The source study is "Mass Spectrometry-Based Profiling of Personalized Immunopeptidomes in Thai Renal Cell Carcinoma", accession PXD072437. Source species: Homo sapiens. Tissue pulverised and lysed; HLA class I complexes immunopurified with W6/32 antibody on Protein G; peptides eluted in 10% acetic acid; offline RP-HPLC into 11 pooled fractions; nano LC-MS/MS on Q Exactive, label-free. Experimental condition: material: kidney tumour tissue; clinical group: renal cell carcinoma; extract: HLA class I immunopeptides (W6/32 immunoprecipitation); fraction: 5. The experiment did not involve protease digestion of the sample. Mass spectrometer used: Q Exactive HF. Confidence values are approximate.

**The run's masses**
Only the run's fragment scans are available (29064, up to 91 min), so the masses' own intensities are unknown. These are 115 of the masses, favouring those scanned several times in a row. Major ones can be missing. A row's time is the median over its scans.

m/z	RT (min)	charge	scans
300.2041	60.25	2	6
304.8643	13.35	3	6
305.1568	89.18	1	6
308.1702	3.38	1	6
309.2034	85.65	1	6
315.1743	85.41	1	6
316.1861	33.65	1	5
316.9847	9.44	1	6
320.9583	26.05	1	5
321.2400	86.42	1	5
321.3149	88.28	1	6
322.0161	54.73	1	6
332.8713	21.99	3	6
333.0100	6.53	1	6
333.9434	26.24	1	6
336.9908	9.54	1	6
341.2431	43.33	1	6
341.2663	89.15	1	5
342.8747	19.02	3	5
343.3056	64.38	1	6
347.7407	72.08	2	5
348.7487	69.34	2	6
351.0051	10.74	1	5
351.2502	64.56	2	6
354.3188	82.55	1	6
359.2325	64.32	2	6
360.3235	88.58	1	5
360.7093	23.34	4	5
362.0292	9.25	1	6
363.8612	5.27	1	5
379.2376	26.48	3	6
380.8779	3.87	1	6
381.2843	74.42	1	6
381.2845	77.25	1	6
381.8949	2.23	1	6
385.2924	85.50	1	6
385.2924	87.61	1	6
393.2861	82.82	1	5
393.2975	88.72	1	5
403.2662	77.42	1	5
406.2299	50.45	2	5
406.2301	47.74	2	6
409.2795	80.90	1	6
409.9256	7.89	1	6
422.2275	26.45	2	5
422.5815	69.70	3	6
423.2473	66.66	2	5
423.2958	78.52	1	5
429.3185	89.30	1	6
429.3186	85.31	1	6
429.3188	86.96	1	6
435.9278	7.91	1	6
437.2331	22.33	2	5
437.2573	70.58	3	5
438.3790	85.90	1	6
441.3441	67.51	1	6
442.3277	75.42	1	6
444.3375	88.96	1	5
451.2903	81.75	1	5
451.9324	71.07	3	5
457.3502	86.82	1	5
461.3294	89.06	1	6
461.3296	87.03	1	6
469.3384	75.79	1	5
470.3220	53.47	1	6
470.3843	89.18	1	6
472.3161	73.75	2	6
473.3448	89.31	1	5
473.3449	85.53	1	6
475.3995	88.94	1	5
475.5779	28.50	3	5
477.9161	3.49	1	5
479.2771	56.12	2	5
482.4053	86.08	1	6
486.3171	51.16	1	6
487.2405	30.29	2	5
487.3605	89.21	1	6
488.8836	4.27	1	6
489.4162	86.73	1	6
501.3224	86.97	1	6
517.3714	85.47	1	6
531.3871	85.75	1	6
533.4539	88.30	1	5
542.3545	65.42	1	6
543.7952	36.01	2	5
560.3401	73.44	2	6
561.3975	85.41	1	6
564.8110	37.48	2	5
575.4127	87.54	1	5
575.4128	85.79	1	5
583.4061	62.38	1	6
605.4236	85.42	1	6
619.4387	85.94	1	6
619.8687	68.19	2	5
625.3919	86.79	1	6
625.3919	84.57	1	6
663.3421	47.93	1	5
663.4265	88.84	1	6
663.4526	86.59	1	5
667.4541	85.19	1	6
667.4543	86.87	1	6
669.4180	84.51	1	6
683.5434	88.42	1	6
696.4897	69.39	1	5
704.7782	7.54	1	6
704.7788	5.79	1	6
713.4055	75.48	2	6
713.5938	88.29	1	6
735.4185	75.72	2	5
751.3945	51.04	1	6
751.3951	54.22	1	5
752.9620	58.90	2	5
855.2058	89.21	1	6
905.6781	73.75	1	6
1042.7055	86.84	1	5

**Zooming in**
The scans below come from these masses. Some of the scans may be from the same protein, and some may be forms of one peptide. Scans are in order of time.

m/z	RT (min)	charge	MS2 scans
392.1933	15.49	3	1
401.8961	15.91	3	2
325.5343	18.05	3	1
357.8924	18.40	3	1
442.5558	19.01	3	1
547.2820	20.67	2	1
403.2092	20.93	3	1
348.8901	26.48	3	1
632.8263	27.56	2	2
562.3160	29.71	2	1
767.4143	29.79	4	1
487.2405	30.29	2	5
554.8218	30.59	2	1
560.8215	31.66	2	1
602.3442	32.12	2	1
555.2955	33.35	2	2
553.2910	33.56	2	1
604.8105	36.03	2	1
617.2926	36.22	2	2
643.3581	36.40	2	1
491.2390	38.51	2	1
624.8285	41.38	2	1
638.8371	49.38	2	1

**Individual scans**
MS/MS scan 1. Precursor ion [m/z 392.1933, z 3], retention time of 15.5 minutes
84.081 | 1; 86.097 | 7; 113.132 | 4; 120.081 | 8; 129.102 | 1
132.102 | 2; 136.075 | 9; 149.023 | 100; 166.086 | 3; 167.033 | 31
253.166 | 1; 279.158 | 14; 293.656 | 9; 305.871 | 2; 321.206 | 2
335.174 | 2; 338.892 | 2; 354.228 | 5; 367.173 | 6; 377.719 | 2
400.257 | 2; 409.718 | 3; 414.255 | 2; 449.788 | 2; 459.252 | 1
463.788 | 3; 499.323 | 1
Putative peptide: RRASDM[Oxidation]LYF, 0.90
Source protein: Huntingtin-interacting protein 1-related protein (HIP1R, O75146)
Labelled peaks:
84.081 | 1 ?; 86.097 | 7 immonium L/I; 113.132 | 4 ?; 120.081 | 8 immonium F; 129.102 | 1 ?
132.102 | 2 ?; 136.075 | 9 immonium Y; 149.023 | 100 ?; 166.086 | 3 y1; 167.033 | 31 ?
253.166 | 1 ?; 279.158 | 14 ?; 293.656 | 9 b5^2; 305.871 | 2 ?; 321.206 | 2 ?
335.174 | 2 ?; 338.892 | 2 ?; 354.228 | 5 ?; 367.173 | 6 b6^2; 377.719 | 2 ?
400.257 | 2 ?; 409.718 | 3 ?; 414.255 | 2 ?; 449.788 | 2 ?; 459.252 | 1 ?
463.788 | 3 ?; 499.323 | 1 ?

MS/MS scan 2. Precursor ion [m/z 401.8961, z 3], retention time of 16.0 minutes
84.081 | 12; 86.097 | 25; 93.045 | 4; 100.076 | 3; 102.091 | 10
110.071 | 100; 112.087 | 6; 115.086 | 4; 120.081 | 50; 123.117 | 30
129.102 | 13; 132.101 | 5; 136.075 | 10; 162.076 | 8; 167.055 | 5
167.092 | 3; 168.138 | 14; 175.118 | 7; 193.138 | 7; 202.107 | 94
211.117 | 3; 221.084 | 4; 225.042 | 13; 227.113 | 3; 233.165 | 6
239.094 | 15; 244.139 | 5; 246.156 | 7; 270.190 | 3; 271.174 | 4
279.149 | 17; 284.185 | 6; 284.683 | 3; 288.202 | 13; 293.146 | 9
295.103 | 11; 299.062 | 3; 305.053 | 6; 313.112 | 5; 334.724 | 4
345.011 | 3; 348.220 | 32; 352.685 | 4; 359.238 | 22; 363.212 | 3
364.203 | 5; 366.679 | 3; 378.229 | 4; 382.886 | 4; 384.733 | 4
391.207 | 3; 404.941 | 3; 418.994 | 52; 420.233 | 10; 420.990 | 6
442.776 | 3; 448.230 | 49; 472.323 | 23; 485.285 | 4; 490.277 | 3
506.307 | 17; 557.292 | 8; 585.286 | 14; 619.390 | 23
Putative peptide: RSFGHFIARL, 0.99
Source protein: Nonsense-mediated mRNA decay factor SMG5 (SMG5, Q9UPR3)
Labelled peaks:
84.081 | 12 ?; 86.097 | 25 immonium L/I; 93.045 | 4 ?; 100.076 | 3 ?; 102.091 | 10 ?
110.071 | 100 immonium H; 112.087 | 6 immonium R-NH3; 115.086 | 4 ?; 120.081 | 50 immonium F; 123.117 | 30 ?
129.102 | 13 ?; 132.101 | 5 y1; 136.075 | 10 ?; 162.076 | 8 ?; 167.055 | 5 ?
167.092 | 3 ?; 168.138 | 14 ?; 175.118 | 7 ?; 193.138 | 7 ?; 202.107 | 94 ?
211.117 | 3 ?; 221.084 | 4 ?; 225.042 | 13 ?; 227.113 | 3 b2-NH3; 233.165 | 6 ?
239.094 | 15 ?; 244.139 | 5 b2; 246.156 | 7 ?; 270.190 | 3 y2-H2O; 271.174 | 4 y2-NH3
279.149 | 17 ?; 284.185 | 6 ?; 284.683 | 3 ?; 288.202 | 13 y2; 293.146 | 9 b5^2
295.103 | 11 ?; 299.062 | 3 ?; 305.053 | 6 ?; 313.112 | 5 ?; 334.724 | 4 ?
345.011 | 3 ?; 348.220 | 32 ?; 352.685 | 4 ?; 359.238 | 22 y3; 363.212 | 3 a3
364.203 | 5 ?; 366.679 | 3 b6^2; 378.229 | 4 ?; 382.886 | 4 ?; 384.733 | 4 ?
391.207 | 3 b3; 404.941 | 3 ?; 418.994 | 52 ?; 420.233 | 10 a4; 420.990 | 6 ?
442.776 | 3 ?; 448.230 | 49 b4; 472.323 | 23 y4; 485.285 | 4 ?; 490.277 | 3 ?
506.307 | 17 ?; 557.292 | 8 a5; 585.286 | 14 b5; 619.390 | 23 y5

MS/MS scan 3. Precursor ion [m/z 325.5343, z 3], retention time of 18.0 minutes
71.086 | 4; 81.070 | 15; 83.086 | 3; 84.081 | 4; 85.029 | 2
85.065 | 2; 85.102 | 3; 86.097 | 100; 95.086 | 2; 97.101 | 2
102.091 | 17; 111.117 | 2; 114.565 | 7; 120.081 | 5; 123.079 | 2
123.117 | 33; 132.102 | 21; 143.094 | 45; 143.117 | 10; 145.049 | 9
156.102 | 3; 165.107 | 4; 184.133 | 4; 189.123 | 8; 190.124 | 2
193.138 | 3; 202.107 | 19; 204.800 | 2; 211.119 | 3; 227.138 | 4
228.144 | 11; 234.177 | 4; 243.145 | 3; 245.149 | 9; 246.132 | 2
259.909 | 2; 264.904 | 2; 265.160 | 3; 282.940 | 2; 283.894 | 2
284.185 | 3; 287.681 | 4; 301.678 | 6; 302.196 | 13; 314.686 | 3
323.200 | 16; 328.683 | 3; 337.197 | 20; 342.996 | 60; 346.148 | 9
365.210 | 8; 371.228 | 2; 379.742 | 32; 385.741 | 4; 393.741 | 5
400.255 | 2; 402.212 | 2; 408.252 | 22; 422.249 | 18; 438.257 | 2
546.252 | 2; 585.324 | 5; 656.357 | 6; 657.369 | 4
Putative peptide: ARARFALGL, 0.99
Source protein: 6-phosphogluconolactonase (PGLS, O95336)
Labelled peaks:
71.086 | 4 ?; 81.070 | 15 ?; 83.086 | 3 ?; 84.081 | 4 ?; 85.029 | 2 ?
85.065 | 2 ?; 85.102 | 3 ?; 86.097 | 100 immonium L/I; 95.086 | 2 ?; 97.101 | 2 ?
102.091 | 17 ?; 111.117 | 2 ?; 114.565 | 7 ?; 120.081 | 5 immonium F; 123.079 | 2 ?
123.117 | 33 ?; 132.102 | 21 y1; 143.094 | 45 ?; 143.117 | 10 ?; 145.049 | 9 ?
156.102 | 3 ?; 165.107 | 4 ?; 184.133 | 4 ?; 189.123 | 8 y2; 190.124 | 2 ?
193.138 | 3 ?; 202.107 | 19 ?; 204.800 | 2 ?; 211.119 | 3 b2-NH3; 227.138 | 4 ?
228.144 | 11 b2; 234.177 | 4 ?; 243.145 | 3 ?; 245.149 | 9 ?; 246.132 | 2 ?
259.909 | 2 ?; 264.904 | 2 ?; 265.160 | 3 ?; 282.940 | 2 ?; 283.894 | 2 ?
284.185 | 3 ?; 287.681 | 4 ?; 301.678 | 6 b5^2; 302.196 | 13 ?; 314.686 | 3 ?
323.200 | 16 ?; 328.683 | 3 b6-NH3^2; 337.197 | 20 b6^2; 342.996 | 60 ?; 346.148 | 9 ?
365.210 | 8 ?; 371.228 | 2 ?; 379.742 | 32 ?; 385.741 | 4 ?; 393.741 | 5 b7^2
400.255 | 2 ?; 402.212 | 2 ?; 408.252 | 22 ?; 422.249 | 18 b8^2; 438.257 | 2 b4-NH3
546.252 | 2 ?; 585.324 | 5 b5-NH3; 656.357 | 6 b6-NH3; 657.369 | 4 ?

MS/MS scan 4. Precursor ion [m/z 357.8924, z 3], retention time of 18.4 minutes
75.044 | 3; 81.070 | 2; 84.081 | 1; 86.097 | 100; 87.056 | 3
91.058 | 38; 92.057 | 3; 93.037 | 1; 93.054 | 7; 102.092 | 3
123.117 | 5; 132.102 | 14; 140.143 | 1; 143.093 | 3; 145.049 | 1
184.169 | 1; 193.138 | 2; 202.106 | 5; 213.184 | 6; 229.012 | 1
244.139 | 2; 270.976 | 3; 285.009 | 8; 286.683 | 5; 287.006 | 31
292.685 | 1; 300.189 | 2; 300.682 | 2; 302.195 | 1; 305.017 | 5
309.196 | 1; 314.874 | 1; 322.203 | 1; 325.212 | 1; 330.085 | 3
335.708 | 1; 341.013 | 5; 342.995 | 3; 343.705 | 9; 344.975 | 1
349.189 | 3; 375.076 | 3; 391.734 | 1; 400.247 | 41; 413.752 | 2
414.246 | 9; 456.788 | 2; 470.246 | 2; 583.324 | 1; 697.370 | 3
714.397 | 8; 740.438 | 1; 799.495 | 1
Putative peptide: RRSSINILL, 0.99
Source protein: Ral GTPase-activating protein subunit beta (RALGAPB, Q86X10)
Labelled peaks:
75.044 | 3 ?; 81.070 | 2 ?; 84.081 | 1 ?; 86.097 | 100 immonium L/I; 87.056 | 3 immonium N
91.058 | 38 ?; 92.057 | 3 ?; 93.037 | 1 ?; 93.054 | 7 ?; 102.092 | 3 ?
123.117 | 5 ?; 132.102 | 14 y1; 140.143 | 1 ?; 143.093 | 3 ?; 145.049 | 1 ?
184.169 | 1 ?; 193.138 | 2 ?; 202.106 | 5 ?; 213.184 | 6 ?; 229.012 | 1 ?
244.139 | 2 b4^2; 270.976 | 3 ?; 285.009 | 8 ?; 286.683 | 5 ?; 287.006 | 31 ?
292.685 | 1 ?; 300.189 | 2 ?; 300.682 | 2 b5^2; 302.195 | 1 ?; 305.017 | 5 ?
309.196 | 1 ?; 314.874 | 1 ?; 322.203 | 1 ?; 325.212 | 1 ?; 330.085 | 3 ?
335.708 | 1 ?; 341.013 | 5 ?; 342.995 | 3 ?; 343.705 | 9 ?; 344.975 | 1 ?
349.189 | 3 b6-NH3^2; 375.076 | 3 ?; 391.734 | 1 ?; 400.247 | 41 b3; 413.752 | 2 ?
414.246 | 9 b7^2; 456.788 | 2 ?; 470.246 | 2 b4-NH3; 583.324 | 1 b5-NH3; 697.370 | 3 b6-NH3
714.397 | 8 b6; 740.438 | 1 ?; 799.495 | 1 ?

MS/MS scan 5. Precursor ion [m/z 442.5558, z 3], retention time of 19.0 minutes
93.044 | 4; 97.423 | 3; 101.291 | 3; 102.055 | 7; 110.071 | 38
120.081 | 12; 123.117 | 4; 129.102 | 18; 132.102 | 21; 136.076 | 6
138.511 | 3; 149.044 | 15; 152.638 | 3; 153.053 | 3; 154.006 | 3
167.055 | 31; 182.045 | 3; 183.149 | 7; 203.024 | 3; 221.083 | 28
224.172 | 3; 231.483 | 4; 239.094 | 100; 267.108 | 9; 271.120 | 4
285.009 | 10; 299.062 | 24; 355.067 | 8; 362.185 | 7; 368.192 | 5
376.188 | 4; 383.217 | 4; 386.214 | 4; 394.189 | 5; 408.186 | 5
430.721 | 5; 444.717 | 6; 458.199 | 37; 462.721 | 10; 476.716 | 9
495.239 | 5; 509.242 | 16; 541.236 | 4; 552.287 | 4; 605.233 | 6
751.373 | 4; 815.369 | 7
Putative peptide: REGDM[Oxidation]PIHELL, 0.99
Source protein: Mesoderm induction early response protein 1 (MIER1, Q8N108)
Labelled peaks:
93.044 | 4 ?; 97.423 | 3 ?; 101.291 | 3 ?; 102.055 | 7 immonium E; 110.071 | 38 immonium H
120.081 | 12 ?; 123.117 | 4 ?; 129.102 | 18 ?; 132.102 | 21 y1; 136.076 | 6 ?
138.511 | 3 ?; 149.044 | 15 ?; 152.638 | 3 ?; 153.053 | 3 ?; 154.006 | 3 ?
167.055 | 31 ?; 182.045 | 3 ?; 183.149 | 7 ?; 203.024 | 3 ?; 221.083 | 28 ?
224.172 | 3 ?; 231.483 | 4 ?; 239.094 | 100 ?; 267.108 | 9 ?; 271.120 | 4 ?
285.009 | 10 ?; 299.062 | 24 ?; 355.067 | 8 ?; 362.185 | 7 ?; 368.192 | 5 ?
376.188 | 4 ?; 383.217 | 4 ?; 386.214 | 4 ?; 394.189 | 5 ?; 408.186 | 5 b7^2
430.721 | 5 ?; 444.717 | 6 ?; 458.199 | 37 b4; 462.721 | 10 ?; 476.716 | 9 b8^2
495.239 | 5 internal M[Oxidation]PIH; 509.242 | 16 ?; 541.236 | 4 b9^2; 552.287 | 4 ?; 605.233 | 6 b5
751.373 | 4 b7-CH4SO; 815.369 | 7 b7

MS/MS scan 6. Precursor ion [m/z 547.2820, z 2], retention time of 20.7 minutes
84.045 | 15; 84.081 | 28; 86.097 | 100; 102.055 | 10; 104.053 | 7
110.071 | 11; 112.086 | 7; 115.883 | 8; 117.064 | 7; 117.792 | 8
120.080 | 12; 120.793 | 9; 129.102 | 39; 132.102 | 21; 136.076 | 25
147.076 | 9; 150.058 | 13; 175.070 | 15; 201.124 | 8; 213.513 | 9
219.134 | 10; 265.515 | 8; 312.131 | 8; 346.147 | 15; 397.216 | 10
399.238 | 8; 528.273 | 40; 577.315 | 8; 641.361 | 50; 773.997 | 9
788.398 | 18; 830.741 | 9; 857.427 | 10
Putative peptide: REIEIM[Oxidation]SSL, 0.95
Source protein: NUAK family SNF1-like kinase 1 (NUAK1, O60285) (or a close relative)
Labelled peaks:
84.045 | 15 immonium E-H2O; 84.081 | 28 ?; 86.097 | 100 immonium L/I; 102.055 | 10 immonium E; 104.053 | 7 immonium M
110.071 | 11 ?; 112.086 | 7 immonium R-NH3; 115.883 | 8 ?; 117.064 | 7 ?; 117.792 | 8 ?
120.080 | 12 ?; 120.793 | 9 ?; 129.102 | 39 ?; 132.102 | 21 y1; 136.076 | 25 ?
147.076 | 9 internal SS-CO; 150.058 | 13 ?; 175.070 | 15 internal SS; 201.124 | 8 y2-H2O; 213.513 | 9 ?
219.134 | 10 y2; 265.515 | 8 ?; 312.131 | 8 ?; 346.147 | 15 ?; 397.216 | 10 ?
399.238 | 8 b3; 528.273 | 40 b4; 577.315 | 8 ?; 641.361 | 50 b5; 773.997 | 9 ?
788.398 | 18 b6; 830.741 | 9 ?; 857.427 | 10 b7-H2O

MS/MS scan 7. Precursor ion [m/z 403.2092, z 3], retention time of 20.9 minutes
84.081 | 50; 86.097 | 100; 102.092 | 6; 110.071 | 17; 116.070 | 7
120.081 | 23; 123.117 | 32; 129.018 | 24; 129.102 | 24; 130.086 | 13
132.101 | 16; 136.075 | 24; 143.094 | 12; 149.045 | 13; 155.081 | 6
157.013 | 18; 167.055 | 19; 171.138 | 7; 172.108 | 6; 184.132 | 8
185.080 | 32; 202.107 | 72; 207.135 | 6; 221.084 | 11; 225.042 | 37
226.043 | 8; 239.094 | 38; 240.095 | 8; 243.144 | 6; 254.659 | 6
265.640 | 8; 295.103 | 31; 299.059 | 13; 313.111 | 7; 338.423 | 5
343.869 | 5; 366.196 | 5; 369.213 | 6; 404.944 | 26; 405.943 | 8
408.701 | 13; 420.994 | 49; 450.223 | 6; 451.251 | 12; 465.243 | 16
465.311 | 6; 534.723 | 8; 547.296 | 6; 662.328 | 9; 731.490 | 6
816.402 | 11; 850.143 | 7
Putative peptide: KRFDDPGLM[Oxidation]L, 0.99
Source protein: X-ray repair cross-complementing protein 6 (XRCC6, P12956)
Labelled peaks:
84.081 | 50 immonium K-NH3; 86.097 | 100 immonium L/I; 102.092 | 6 ?; 110.071 | 17 ?; 116.070 | 7 ?
120.081 | 23 immonium F; 123.117 | 32 ?; 129.018 | 24 ?; 129.102 | 24 ?; 130.086 | 13 ?
132.101 | 16 y1; 136.075 | 24 ?; 143.094 | 12 ?; 149.045 | 13 ?; 155.081 | 6 ?
157.013 | 18 ?; 167.055 | 19 ?; 171.138 | 7 ?; 172.108 | 6 ?; 184.132 | 8 ?
185.080 | 32 ?; 202.107 | 72 ?; 207.135 | 6 ?; 221.084 | 11 ?; 225.042 | 37 ?
226.043 | 8 ?; 239.094 | 38 ?; 240.095 | 8 ?; 243.144 | 6 ?; 254.659 | 6 ?
265.640 | 8 b4-NH3^2; 295.103 | 31 ?; 299.059 | 13 ?; 313.111 | 7 ?; 338.423 | 5 ?
343.869 | 5 ?; 366.196 | 5 ?; 369.213 | 6 ?; 404.944 | 26 ?; 405.943 | 8 ?
408.701 | 13 b7^2; 420.994 | 49 ?; 450.223 | 6 ?; 451.251 | 12 ?; 465.243 | 16 b8^2
465.311 | 6 ?; 534.723 | 8 ?; 547.296 | 6 b4; 662.328 | 9 b5; 731.490 | 6 ?
816.402 | 11 b7; 850.143 | 7 ?

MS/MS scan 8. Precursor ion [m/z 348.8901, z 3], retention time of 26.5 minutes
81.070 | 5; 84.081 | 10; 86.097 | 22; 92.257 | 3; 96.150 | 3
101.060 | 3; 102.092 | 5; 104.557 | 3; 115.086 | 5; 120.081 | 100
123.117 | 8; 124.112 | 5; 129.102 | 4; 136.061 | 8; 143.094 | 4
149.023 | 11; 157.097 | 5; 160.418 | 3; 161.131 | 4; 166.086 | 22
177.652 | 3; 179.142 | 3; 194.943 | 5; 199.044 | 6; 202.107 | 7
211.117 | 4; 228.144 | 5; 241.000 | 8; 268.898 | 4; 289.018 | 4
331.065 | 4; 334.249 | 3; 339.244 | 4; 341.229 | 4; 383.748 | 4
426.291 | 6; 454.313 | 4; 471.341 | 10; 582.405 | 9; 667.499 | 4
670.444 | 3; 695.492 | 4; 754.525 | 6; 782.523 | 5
Putative peptide: ARILKLPSF, 0.99
Source protein: DNA damage-binding protein 1 (DDB1, Q16531)
Labelled peaks:
81.070 | 5 ?; 84.081 | 10 immonium K-NH3; 86.097 | 22 immonium L/I; 92.257 | 3 ?; 96.150 | 3 ?
101.060 | 3 ?; 102.092 | 5 ?; 104.557 | 3 ?; 115.086 | 5 ?; 120.081 | 100 immonium F
123.117 | 8 ?; 124.112 | 5 ?; 129.102 | 4 ?; 136.061 | 8 ?; 143.094 | 4 ?
149.023 | 11 ?; 157.097 | 5 ?; 160.418 | 3 ?; 161.131 | 4 ?; 166.086 | 22 y1
177.652 | 3 ?; 179.142 | 3 ?; 194.943 | 5 ?; 199.044 | 6 ?; 202.107 | 7 ?
211.117 | 4 b2-NH3; 228.144 | 5 b2; 241.000 | 8 ?; 268.898 | 4 ?; 289.018 | 4 ?
331.065 | 4 ?; 334.249 | 3 ?; 339.244 | 4 b6-H2O^2; 341.229 | 4 b3; 383.748 | 4 ?
426.291 | 6 ?; 454.313 | 4 b4; 471.341 | 10 ?; 582.405 | 9 b5; 667.499 | 4 a6
670.444 | 3 ?; 695.492 | 4 b6; 754.525 | 6 ?; 782.523 | 5 ?

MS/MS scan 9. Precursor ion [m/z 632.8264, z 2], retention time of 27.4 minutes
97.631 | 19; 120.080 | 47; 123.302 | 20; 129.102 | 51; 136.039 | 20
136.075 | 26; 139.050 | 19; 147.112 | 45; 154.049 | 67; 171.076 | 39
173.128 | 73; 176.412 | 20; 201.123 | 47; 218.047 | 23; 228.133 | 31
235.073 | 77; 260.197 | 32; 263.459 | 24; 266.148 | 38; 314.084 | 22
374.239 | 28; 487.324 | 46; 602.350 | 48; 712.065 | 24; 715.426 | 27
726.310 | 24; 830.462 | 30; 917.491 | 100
Putative peptide: ISM[Oxidation]SDIDLNLK, 0.99
Source protein: Neuroblast differentiation-associated protein AHNAK (AHNAK, Q09666)
Labelled peaks:
97.631 | 19 ?; 120.080 | 47 ?; 123.302 | 20 ?; 129.102 | 51 y1-H2O; 136.039 | 20 ?
136.075 | 26 ?; 139.050 | 19 ?; 147.112 | 45 y1; 154.049 | 67 ?; 171.076 | 39 ?
173.128 | 73 a2; 176.412 | 20 ?; 201.123 | 47 b2; 218.047 | 23 ?; 228.133 | 31 internal LN
235.073 | 77 internal SM[Oxidation]; 260.197 | 32 y2; 263.459 | 24 ?; 266.148 | 38 ?; 314.084 | 22 ?
374.239 | 28 y3; 487.324 | 46 y4; 602.350 | 48 y5; 712.065 | 24 ?; 715.426 | 27 y6
726.310 | 24 ?; 830.462 | 30 y7; 917.491 | 100 y8

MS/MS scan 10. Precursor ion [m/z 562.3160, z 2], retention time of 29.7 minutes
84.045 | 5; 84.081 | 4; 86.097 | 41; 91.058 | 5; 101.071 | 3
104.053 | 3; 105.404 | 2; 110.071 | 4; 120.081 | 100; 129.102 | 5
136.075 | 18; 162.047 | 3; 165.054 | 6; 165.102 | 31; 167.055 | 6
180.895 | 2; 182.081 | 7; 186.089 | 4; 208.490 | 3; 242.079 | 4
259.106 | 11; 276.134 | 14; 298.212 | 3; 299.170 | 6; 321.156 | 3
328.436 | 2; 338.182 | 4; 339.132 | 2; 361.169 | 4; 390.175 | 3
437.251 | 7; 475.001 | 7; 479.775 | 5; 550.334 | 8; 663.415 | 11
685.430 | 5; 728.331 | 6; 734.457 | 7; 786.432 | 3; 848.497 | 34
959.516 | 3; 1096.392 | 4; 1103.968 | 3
Putative peptide: FQNALLVRY, 0.90; or FQNALIVRY, 0.10
Source protein: Albumin (ALB, P02768)
Labelled peaks, taking the likeliest candidate:
84.045 | 5 immonium Q-NH3; 84.081 | 4 ?; 86.097 | 41 immonium L/I; 91.058 | 5 ?; 101.071 | 3 immonium Q
104.053 | 3 ?; 105.404 | 2 ?; 110.071 | 4 ?; 120.081 | 100 immonium F; 129.102 | 5 ?
136.075 | 18 immonium Y; 162.047 | 3 ?; 165.054 | 6 ?; 165.102 | 31 ?; 167.055 | 6 ?
180.895 | 2 ?; 182.081 | 7 y1; 186.089 | 4 ?; 208.490 | 3 ?; 242.079 | 4 ?
259.106 | 11 b2-NH3; 276.134 | 14 b2; 298.212 | 3 internal ALL; 299.170 | 6 internal NAL; 321.156 | 3 y2-NH3
328.436 | 2 ?; 338.182 | 4 y2; 339.132 | 2 ?; 361.169 | 4 ?; 390.175 | 3 b3
437.251 | 7 y3; 475.001 | 7 ?; 479.775 | 5 ?; 550.334 | 8 y4; 663.415 | 11 y5
685.430 | 5 ?; 728.331 | 6 ?; 734.457 | 7 y6; 786.432 | 3 ?; 848.497 | 34 y7
959.516 | 3 ?; 1096.392 | 4 ?; 1103.968 | 3 ?

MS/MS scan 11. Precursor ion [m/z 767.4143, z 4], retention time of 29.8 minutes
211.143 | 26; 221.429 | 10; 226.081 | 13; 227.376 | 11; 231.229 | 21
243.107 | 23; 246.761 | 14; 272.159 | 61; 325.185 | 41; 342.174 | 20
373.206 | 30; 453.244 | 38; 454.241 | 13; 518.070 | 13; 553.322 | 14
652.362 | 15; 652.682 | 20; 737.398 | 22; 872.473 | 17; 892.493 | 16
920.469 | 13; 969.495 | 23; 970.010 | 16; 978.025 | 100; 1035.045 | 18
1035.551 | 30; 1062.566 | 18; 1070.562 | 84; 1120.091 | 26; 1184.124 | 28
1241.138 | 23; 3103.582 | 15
Putative peptide: none found

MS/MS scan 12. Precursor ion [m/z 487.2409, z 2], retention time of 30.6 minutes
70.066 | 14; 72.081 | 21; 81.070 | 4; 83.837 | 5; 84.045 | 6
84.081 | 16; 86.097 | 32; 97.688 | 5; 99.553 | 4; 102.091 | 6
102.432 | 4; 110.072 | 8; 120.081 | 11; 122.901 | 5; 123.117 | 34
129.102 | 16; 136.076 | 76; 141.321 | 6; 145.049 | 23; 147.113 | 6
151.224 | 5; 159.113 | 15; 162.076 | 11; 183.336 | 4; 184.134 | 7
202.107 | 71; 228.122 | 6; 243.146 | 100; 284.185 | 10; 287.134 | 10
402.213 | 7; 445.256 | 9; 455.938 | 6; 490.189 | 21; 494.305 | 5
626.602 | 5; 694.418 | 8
Putative peptide: unassigned

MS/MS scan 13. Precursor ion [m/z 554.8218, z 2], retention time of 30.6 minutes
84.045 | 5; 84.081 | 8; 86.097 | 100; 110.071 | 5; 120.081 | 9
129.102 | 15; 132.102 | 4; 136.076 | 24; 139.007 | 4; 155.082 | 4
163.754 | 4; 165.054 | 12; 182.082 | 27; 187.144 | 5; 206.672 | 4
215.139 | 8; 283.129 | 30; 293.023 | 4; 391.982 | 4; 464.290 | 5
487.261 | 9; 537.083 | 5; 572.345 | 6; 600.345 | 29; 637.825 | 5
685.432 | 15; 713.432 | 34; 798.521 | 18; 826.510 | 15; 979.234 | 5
Putative peptide: GRSSVILLTY, 0.99
Source protein: Solute carrier family 67 member A1 (SLC67A1, Q96BI1)
Labelled peaks:
84.045 | 5 ?; 84.081 | 8 ?; 86.097 | 100 immonium L/I; 110.071 | 5 ?; 120.081 | 9 ?
129.102 | 15 ?; 132.102 | 4 ?; 136.076 | 24 immonium Y; 139.007 | 4 ?; 155.082 | 4 ?
163.754 | 4 ?; 165.054 | 12 ?; 182.082 | 27 y1; 187.144 | 5 internal LT-CO; 206.672 | 4 ?
215.139 | 8 internal LT; 283.129 | 30 y2; 293.023 | 4 ?; 391.982 | 4 ?; 464.290 | 5 b9^2
487.261 | 9 b5; 537.083 | 5 ?; 572.345 | 6 ?; 600.345 | 29 b6; 637.825 | 5 ?
685.432 | 15 a7; 713.432 | 34 b7; 798.521 | 18 a8; 826.510 | 15 b8; 979.234 | 5 ?

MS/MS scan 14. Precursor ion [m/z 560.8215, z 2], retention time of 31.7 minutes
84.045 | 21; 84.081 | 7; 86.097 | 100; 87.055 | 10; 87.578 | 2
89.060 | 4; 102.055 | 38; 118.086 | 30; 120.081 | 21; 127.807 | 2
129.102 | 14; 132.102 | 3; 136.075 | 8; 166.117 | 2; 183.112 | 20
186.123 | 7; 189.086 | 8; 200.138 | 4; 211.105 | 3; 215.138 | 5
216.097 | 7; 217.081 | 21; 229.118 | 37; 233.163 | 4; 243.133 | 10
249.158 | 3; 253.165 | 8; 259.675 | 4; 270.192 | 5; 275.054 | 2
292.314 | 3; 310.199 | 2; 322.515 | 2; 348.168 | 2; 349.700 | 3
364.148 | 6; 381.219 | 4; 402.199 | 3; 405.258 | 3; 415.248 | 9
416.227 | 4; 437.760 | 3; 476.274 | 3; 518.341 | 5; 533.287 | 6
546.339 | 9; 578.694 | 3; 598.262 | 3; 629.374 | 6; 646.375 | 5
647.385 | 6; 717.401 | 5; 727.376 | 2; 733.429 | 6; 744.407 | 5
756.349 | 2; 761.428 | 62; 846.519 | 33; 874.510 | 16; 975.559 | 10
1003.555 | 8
Putative peptide: LRYITNLEV, 0.95
Source protein: Testis-specific Y-encoded-like protein 1 (TSPYL1, Q9H0U9)
Labelled peaks:
84.045 | 21 immonium E-H2O; 84.081 | 7 ?; 86.097 | 100 immonium L/I; 87.055 | 10 immonium N; 87.578 | 2 ?
89.060 | 4 ?; 102.055 | 38 immonium E; 118.086 | 30 y1; 120.081 | 21 ?; 127.807 | 2 ?
129.102 | 14 ?; 132.102 | 3 ?; 136.075 | 8 immonium Y; 166.117 | 2 ?; 183.112 | 20 ?
186.123 | 7 ?; 189.086 | 8 ?; 200.138 | 4 ?; 211.105 | 3 ?; 215.138 | 5 internal IT
216.097 | 7 internal TN; 217.081 | 21 ?; 229.118 | 37 y2-H2O; 233.163 | 4 ?; 243.133 | 10 internal LE
249.158 | 3 ?; 253.165 | 8 b2-NH3; 259.675 | 4 ?; 270.192 | 5 b2; 275.054 | 2 ?
292.314 | 3 ?; 310.199 | 2 ?; 322.515 | 2 ?; 348.168 | 2 ?; 349.700 | 3 ?
364.148 | 6 ?; 381.219 | 4 b6^2; 402.199 | 3 ?; 405.258 | 3 a3; 415.248 | 9 b3-H2O
416.227 | 4 b3-NH3; 437.760 | 3 b7^2; 476.274 | 3 ?; 518.341 | 5 a4; 533.287 | 6 ?
546.339 | 9 b4; 578.694 | 3 ?; 598.262 | 3 ?; 629.374 | 6 b5-H2O; 646.375 | 5 ?
647.385 | 6 b5; 717.401 | 5 ?; 727.376 | 2 ?; 733.429 | 6 a6; 744.407 | 5 b6-NH3
756.349 | 2 ?; 761.428 | 62 b6; 846.519 | 33 a7; 874.510 | 16 b7; 975.559 | 10 a8
1003.555 | 8 b8

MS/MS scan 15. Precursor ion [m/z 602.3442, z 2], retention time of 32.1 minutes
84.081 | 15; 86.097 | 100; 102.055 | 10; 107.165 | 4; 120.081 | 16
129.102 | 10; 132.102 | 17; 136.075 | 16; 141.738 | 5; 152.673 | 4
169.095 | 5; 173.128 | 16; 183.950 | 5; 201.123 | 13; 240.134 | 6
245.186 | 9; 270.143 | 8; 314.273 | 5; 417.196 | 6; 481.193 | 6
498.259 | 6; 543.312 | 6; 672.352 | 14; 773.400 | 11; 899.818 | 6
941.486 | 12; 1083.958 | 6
Putative peptide: KEVSVETVSIL, 0.99
Source protein: A-kinase anchor protein 12 (AKAP12, Q02952)
Labelled peaks:
84.081 | 15 immonium K-NH3; 86.097 | 100 immonium L/I; 102.055 | 10 immonium E; 107.165 | 4 ?; 120.081 | 16 ?
129.102 | 10 ?; 132.102 | 17 y1; 136.075 | 16 ?; 141.738 | 5 ?; 152.673 | 4 ?
169.095 | 5 ?; 173.128 | 16 internal TV-CO; 183.950 | 5 ?; 201.123 | 13 internal TV; 240.134 | 6 b2-H2O
245.186 | 9 y2; 270.143 | 8 ?; 314.273 | 5 ?; 417.196 | 6 internal SVET; 481.193 | 6 ?
498.259 | 6 ?; 543.312 | 6 b5; 672.352 | 14 b6; 773.400 | 11 b7; 899.818 | 6 ?
941.486 | 12 b9-H2O; 1083.958 | 6 ?

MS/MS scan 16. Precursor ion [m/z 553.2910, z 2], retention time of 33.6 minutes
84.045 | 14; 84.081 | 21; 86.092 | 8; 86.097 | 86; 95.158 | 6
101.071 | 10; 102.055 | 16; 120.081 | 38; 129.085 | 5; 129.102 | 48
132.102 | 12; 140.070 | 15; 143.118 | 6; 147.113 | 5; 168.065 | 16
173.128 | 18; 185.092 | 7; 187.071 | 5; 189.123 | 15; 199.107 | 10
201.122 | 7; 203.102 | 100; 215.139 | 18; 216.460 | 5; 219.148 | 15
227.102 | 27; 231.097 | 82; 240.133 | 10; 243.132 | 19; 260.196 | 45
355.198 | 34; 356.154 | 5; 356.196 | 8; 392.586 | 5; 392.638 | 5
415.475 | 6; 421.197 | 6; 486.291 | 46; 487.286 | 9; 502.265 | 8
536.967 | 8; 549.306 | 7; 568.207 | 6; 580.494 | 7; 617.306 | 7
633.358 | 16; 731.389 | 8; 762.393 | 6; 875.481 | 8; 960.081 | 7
Putative peptide: TEIEFPEKL, 0.99
Source protein: Ventricular zone-expressed PH domain-containing protein homolog 1 (VEPH1, Q14D04)
Labelled peaks:
84.045 | 14 immonium E-H2O; 84.081 | 21 immonium K-NH3; 86.092 | 8 ?; 86.097 | 86 immonium L/I; 95.158 | 6 ?
101.071 | 10 ?; 102.055 | 16 immonium E; 120.081 | 38 immonium F; 129.085 | 5 ?; 129.102 | 48 ?
132.102 | 12 y1; 140.070 | 15 ?; 143.118 | 6 ?; 147.113 | 5 ?; 168.065 | 16 ?
173.128 | 18 ?; 185.092 | 7 ?; 187.071 | 5 ?; 189.123 | 15 ?; 199.107 | 10 internal PE-CO
201.122 | 7 ?; 203.102 | 100 a2; 215.139 | 18 internal EI-CO; 216.460 | 5 ?; 219.148 | 15 ?
227.102 | 27 internal PE; 231.097 | 82 b2; 240.133 | 10 ?; 243.132 | 19 internal EI; 260.196 | 45 y2
355.198 | 34 internal PEK; 356.154 | 5 ?; 356.196 | 8 ?; 392.586 | 5 ?; 392.638 | 5 ?
415.475 | 6 ?; 421.197 | 6 ?; 486.291 | 46 y4; 487.286 | 9 ?; 502.265 | 8 internal FPEK
536.967 | 8 ?; 549.306 | 7 ?; 568.207 | 6 ?; 580.494 | 7 ?; 617.306 | 7 ?
633.358 | 16 y5; 731.389 | 8 ?; 762.393 | 6 y6; 875.481 | 8 y7; 960.081 | 7 ?

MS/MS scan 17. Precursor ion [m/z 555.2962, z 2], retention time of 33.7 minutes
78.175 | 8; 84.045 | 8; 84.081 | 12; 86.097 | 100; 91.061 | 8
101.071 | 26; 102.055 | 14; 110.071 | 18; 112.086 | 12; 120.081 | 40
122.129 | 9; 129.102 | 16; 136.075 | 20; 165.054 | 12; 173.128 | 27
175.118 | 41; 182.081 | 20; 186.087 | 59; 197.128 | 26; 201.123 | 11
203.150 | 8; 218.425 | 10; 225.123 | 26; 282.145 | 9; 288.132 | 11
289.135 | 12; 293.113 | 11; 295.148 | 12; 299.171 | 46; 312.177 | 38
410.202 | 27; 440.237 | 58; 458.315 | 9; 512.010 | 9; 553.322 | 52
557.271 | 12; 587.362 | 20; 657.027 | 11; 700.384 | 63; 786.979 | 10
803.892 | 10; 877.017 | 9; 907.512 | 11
Putative peptide: [Gln->pyro-Glu]-QLGQFLQHR, 0.99
Source protein: AP-2 complex subunit alpha-1 (AP2A1, O95782) (or a close relative)
Labelled peaks:
78.175 | 8 ?; 84.045 | 8 a1; 84.081 | 12 ?; 86.097 | 100 immonium L/I; 91.061 | 8 ?
101.071 | 26 immonium Q; 102.055 | 14 ?; 110.071 | 18 immonium H; 112.086 | 12 immonium R-NH3; 120.081 | 40 immonium F
122.129 | 9 ?; 129.102 | 16 ?; 136.075 | 20 ?; 165.054 | 12 ?; 173.128 | 27 ?
175.118 | 41 y1; 182.081 | 20 ?; 186.087 | 59 internal GQ; 197.128 | 26 a2; 201.123 | 11 ?
203.150 | 8 ?; 218.425 | 10 ?; 225.123 | 26 b2; 282.145 | 9 b3; 288.132 | 11 ?
289.135 | 12 ?; 293.113 | 11 ?; 295.148 | 12 y2-NH3; 299.171 | 46 internal LGQ; 312.177 | 38 y2
410.202 | 27 b4; 440.237 | 58 y3; 458.315 | 9 ?; 512.010 | 9 ?; 553.322 | 52 y4
557.271 | 12 b5; 587.362 | 20 ?; 657.027 | 11 ?; 700.384 | 63 y5; 786.979 | 10 ?
803.892 | 10 ?; 877.017 | 9 ?; 907.512 | 11 ?

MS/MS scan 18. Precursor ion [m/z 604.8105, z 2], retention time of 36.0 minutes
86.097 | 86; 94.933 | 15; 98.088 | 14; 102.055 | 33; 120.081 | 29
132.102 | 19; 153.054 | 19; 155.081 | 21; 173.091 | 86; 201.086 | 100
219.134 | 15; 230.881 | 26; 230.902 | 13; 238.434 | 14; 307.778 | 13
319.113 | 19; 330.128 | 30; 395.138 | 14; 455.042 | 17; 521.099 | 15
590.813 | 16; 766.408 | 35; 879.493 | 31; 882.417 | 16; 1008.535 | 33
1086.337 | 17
Putative peptide: AEELYRLDSL, 0.90
Source protein: Coronin-1B (CORO1B, Q9BR76)
Labelled peaks:
86.097 | 86 immonium L/I; 94.933 | 15 ?; 98.088 | 14 ?; 102.055 | 33 immonium E; 120.081 | 29 ?
132.102 | 19 y1; 153.054 | 19 ?; 155.081 | 21 ?; 173.091 | 86 a2; 201.086 | 100 b2
219.134 | 15 y2; 230.881 | 26 ?; 230.902 | 13 ?; 238.434 | 14 ?; 307.778 | 13 ?
319.113 | 19 ?; 330.128 | 30 b3; 395.138 | 14 ?; 455.042 | 17 ?; 521.099 | 15 ?
590.813 | 16 ?; 766.408 | 35 y6; 879.493 | 31 y7; 882.417 | 16 ?; 1008.535 | 33 y8
1086.337 | 17 ?

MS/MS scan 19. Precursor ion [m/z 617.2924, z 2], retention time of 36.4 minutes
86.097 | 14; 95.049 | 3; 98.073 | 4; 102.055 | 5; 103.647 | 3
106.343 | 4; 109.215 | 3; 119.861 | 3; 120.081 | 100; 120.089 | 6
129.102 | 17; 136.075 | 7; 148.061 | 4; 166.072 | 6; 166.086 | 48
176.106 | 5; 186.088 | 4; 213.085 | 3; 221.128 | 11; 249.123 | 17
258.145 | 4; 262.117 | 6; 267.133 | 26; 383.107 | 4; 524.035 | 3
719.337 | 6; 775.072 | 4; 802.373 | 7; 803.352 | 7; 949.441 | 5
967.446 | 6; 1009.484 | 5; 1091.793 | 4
Putative peptide: KEFNAETFTF, 0.90
Source protein: Albumin (ALB, P02768)
Labelled peaks:
86.097 | 14 ?; 95.049 | 3 ?; 98.073 | 4 ?; 102.055 | 5 immonium E; 103.647 | 3 ?
106.343 | 4 ?; 109.215 | 3 ?; 119.861 | 3 ?; 120.081 | 100 immonium F; 120.089 | 6 ?
129.102 | 17 ?; 136.075 | 7 ?; 148.061 | 4 ?; 166.072 | 6 ?; 166.086 | 48 y1
176.106 | 5 ?; 186.088 | 4 internal NA; 213.085 | 3 ?; 221.128 | 11 ?; 249.123 | 17 y2-H2O
258.145 | 4 b2; 262.117 | 6 internal FN; 267.133 | 26 y2; 383.107 | 4 ?; 524.035 | 3 ?
719.337 | 6 b6; 775.072 | 4 ?; 802.373 | 7 b7-H2O; 803.352 | 7 b7-NH3; 949.441 | 5 b8-H2O
967.446 | 6 b8; 1009.484 | 5 ?; 1091.793 | 4 ?

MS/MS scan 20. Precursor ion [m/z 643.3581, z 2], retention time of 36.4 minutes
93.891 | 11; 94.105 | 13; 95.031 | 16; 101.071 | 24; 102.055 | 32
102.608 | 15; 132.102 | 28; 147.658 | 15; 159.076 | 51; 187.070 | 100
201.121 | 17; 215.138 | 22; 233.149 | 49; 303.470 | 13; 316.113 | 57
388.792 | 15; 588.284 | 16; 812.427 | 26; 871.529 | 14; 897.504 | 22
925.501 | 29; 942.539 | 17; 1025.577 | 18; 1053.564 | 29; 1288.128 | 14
Putative peptide: GEEVLRQLQTL, 0.99
Source protein: 5'-3' exonuclease PLD3 (PLD3, Q8IV08)
Labelled peaks:
93.891 | 11 ?; 94.105 | 13 ?; 95.031 | 16 ?; 101.071 | 24 immonium Q; 102.055 | 32 immonium E
102.608 | 15 ?; 132.102 | 28 y1; 147.658 | 15 ?; 159.076 | 51 a2; 187.070 | 100 b2
201.121 | 17 ?; 215.138 | 22 y2-H2O; 233.149 | 49 y2; 303.470 | 13 ?; 316.113 | 57 b3
388.792 | 15 ?; 588.284 | 16 ?; 812.427 | 26 b7; 871.529 | 14 y7; 897.504 | 22 ?
925.501 | 29 b8; 942.539 | 17 ?; 1025.577 | 18 ?; 1053.564 | 29 b9; 1288.128 | 14 ?

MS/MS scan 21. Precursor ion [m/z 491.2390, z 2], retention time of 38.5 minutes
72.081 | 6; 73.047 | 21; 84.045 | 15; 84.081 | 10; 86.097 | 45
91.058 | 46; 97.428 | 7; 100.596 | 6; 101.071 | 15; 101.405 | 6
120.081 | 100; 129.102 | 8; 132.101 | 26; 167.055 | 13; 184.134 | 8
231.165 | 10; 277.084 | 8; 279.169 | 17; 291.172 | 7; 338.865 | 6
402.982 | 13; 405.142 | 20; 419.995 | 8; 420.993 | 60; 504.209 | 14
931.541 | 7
Putative peptide: M[Oxidation]EQVAQFL, 0.90
Source protein: Transgelin (TAGLN, Q01995)
Labelled peaks:
72.081 | 6 immonium V; 73.047 | 21 ?; 84.045 | 15 immonium E-H2O; 84.081 | 10 ?; 86.097 | 45 immonium L/I
91.058 | 46 ?; 97.428 | 7 ?; 100.596 | 6 ?; 101.071 | 15 immonium Q; 101.405 | 6 ?
120.081 | 100 immonium F; 129.102 | 8 ?; 132.101 | 26 y1; 167.055 | 13 ?; 184.134 | 8 ?
231.165 | 10 ?; 277.084 | 8 b2; 279.169 | 17 y2; 291.172 | 7 ?; 338.865 | 6 ?
402.982 | 13 ?; 405.142 | 20 b3; 419.995 | 8 ?; 420.993 | 60 ?; 504.209 | 14 b4
931.541 | 7 ?

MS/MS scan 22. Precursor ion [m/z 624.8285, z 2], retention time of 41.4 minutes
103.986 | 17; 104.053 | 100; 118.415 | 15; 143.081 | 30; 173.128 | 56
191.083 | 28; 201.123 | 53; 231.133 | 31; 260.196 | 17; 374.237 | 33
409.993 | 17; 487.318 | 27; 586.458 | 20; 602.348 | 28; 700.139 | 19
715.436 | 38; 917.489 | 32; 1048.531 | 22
Against scan 9, this peptide measures about 16.00 Da lighter. Recurring here: scan 9's b2, y2, y3, y4, y5, y6 and y8.
Putative peptide: ISMSDIDLNLK, 0.99
Source protein: Neuroblast differentiation-associated protein AHNAK (AHNAK, Q09666)
Labelled peaks:
103.986 | 17 ?; 104.053 | 100 immonium M; 118.415 | 15 ?; 143.081 | 30 ?; 173.128 | 56 a2
191.083 | 28 ?; 201.123 | 53 b2; 231.133 | 31 ?; 260.196 | 17 y2; 374.237 | 33 y3
409.993 | 17 ?; 487.318 | 27 y4; 586.458 | 20 ?; 602.348 | 28 y5; 700.139 | 19 ?
715.436 | 38 y6; 917.489 | 32 y8; 1048.531 | 22 y9

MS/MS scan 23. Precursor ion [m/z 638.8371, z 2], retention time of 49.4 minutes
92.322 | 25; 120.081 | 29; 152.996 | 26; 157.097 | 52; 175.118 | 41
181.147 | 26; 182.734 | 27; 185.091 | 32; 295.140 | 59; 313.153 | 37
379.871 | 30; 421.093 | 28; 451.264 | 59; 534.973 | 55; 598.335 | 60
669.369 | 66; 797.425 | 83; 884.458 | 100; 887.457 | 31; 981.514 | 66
Putative peptide: [Gln->pyro-Glu]-QALPSQAFIYR, 0.99
Source protein: Constitutive coactivator of peroxisome proliferator-activated receptor gamma (FAM120B, Q96EK7)
Labelled peaks:
92.322 | 25 ?; 120.081 | 29 immonium F; 152.996 | 26 ?; 157.097 | 52 internal PS-CO; 175.118 | 41 y1
181.147 | 26 ?; 182.734 | 27 ?; 185.091 | 32 internal PS; 295.140 | 59 ?; 313.153 | 37 ?
379.871 | 30 ?; 421.093 | 28 ?; 451.264 | 59 y3; 534.973 | 55 ?; 598.335 | 60 y4
669.369 | 66 y5; 797.425 | 83 y6; 884.458 | 100 y7; 887.457 | 31 ?; 981.514 | 66 y8

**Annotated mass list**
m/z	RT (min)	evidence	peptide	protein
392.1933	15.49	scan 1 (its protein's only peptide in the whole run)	RRASDM[Oxidation]LYF	HIP1R (rests on one peptide)
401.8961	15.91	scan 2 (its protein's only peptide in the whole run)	RSFGHFIARL	SMG5 (rests on one peptide)
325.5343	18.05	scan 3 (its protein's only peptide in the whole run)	ARARFALGL	PGLS (rests on one peptide)
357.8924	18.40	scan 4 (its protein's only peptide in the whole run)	RRSSINILL	RALGAPB (rests on one peptide)
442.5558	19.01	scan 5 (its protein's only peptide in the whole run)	REGDM[Oxidation]PIHELL	MIER1 (rests on one peptide)
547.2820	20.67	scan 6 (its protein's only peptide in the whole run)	REIEIM[Oxidation]SSL	NUAK1 (or a close relative) (rests on one peptide)
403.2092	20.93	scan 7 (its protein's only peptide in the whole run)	KRFDDPGLM[Oxidation]L	XRCC6 (rests on one peptide)
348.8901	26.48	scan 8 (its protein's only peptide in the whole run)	ARILKLPSF	DDB1 (rests on one peptide)
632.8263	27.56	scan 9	ISM[Oxidation]SDIDLNLK	AHNAK
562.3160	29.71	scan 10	FQNALLVRY	ALB
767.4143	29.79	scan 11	unassigned	-
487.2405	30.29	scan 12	unassigned	-
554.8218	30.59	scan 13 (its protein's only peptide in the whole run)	GRSSVILLTY	SLC67A1 (rests on one peptide)
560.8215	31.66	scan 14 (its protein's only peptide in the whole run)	LRYITNLEV	TSPYL1 (rests on one peptide)
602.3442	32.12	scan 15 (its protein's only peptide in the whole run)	KEVSVETVSIL	AKAP12 (rests on one peptide)
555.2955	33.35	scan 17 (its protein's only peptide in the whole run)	[Gln->pyro-Glu]-QLGQFLQHR	AP2A1 (or a close relative) (rests on one peptide)
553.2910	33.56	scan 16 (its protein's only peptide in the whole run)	TEIEFPEKL	VEPH1 (rests on one peptide)
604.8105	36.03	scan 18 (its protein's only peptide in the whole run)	AEELYRLDSL	CORO1B (rests on one peptide)
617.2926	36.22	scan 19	KEFNAETFTF	ALB
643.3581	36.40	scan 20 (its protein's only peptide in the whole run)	GEEVLRQLQTL	PLD3 (rests on one peptide)
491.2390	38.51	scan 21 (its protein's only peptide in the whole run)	M[Oxidation]EQVAQFL	TAGLN (rests on one peptide)
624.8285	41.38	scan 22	ISMSDIDLNLK	AHNAK
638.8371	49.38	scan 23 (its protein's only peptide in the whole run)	[Gln->pyro-Glu]-QALPSQAFIYR	FAM120B (rests on one peptide)

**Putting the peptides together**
- Scans 10 and 19: 2 peptides of Albumin (ALB, P02768). These scans cover residues 427-435 and 524-533 of its 609 residues.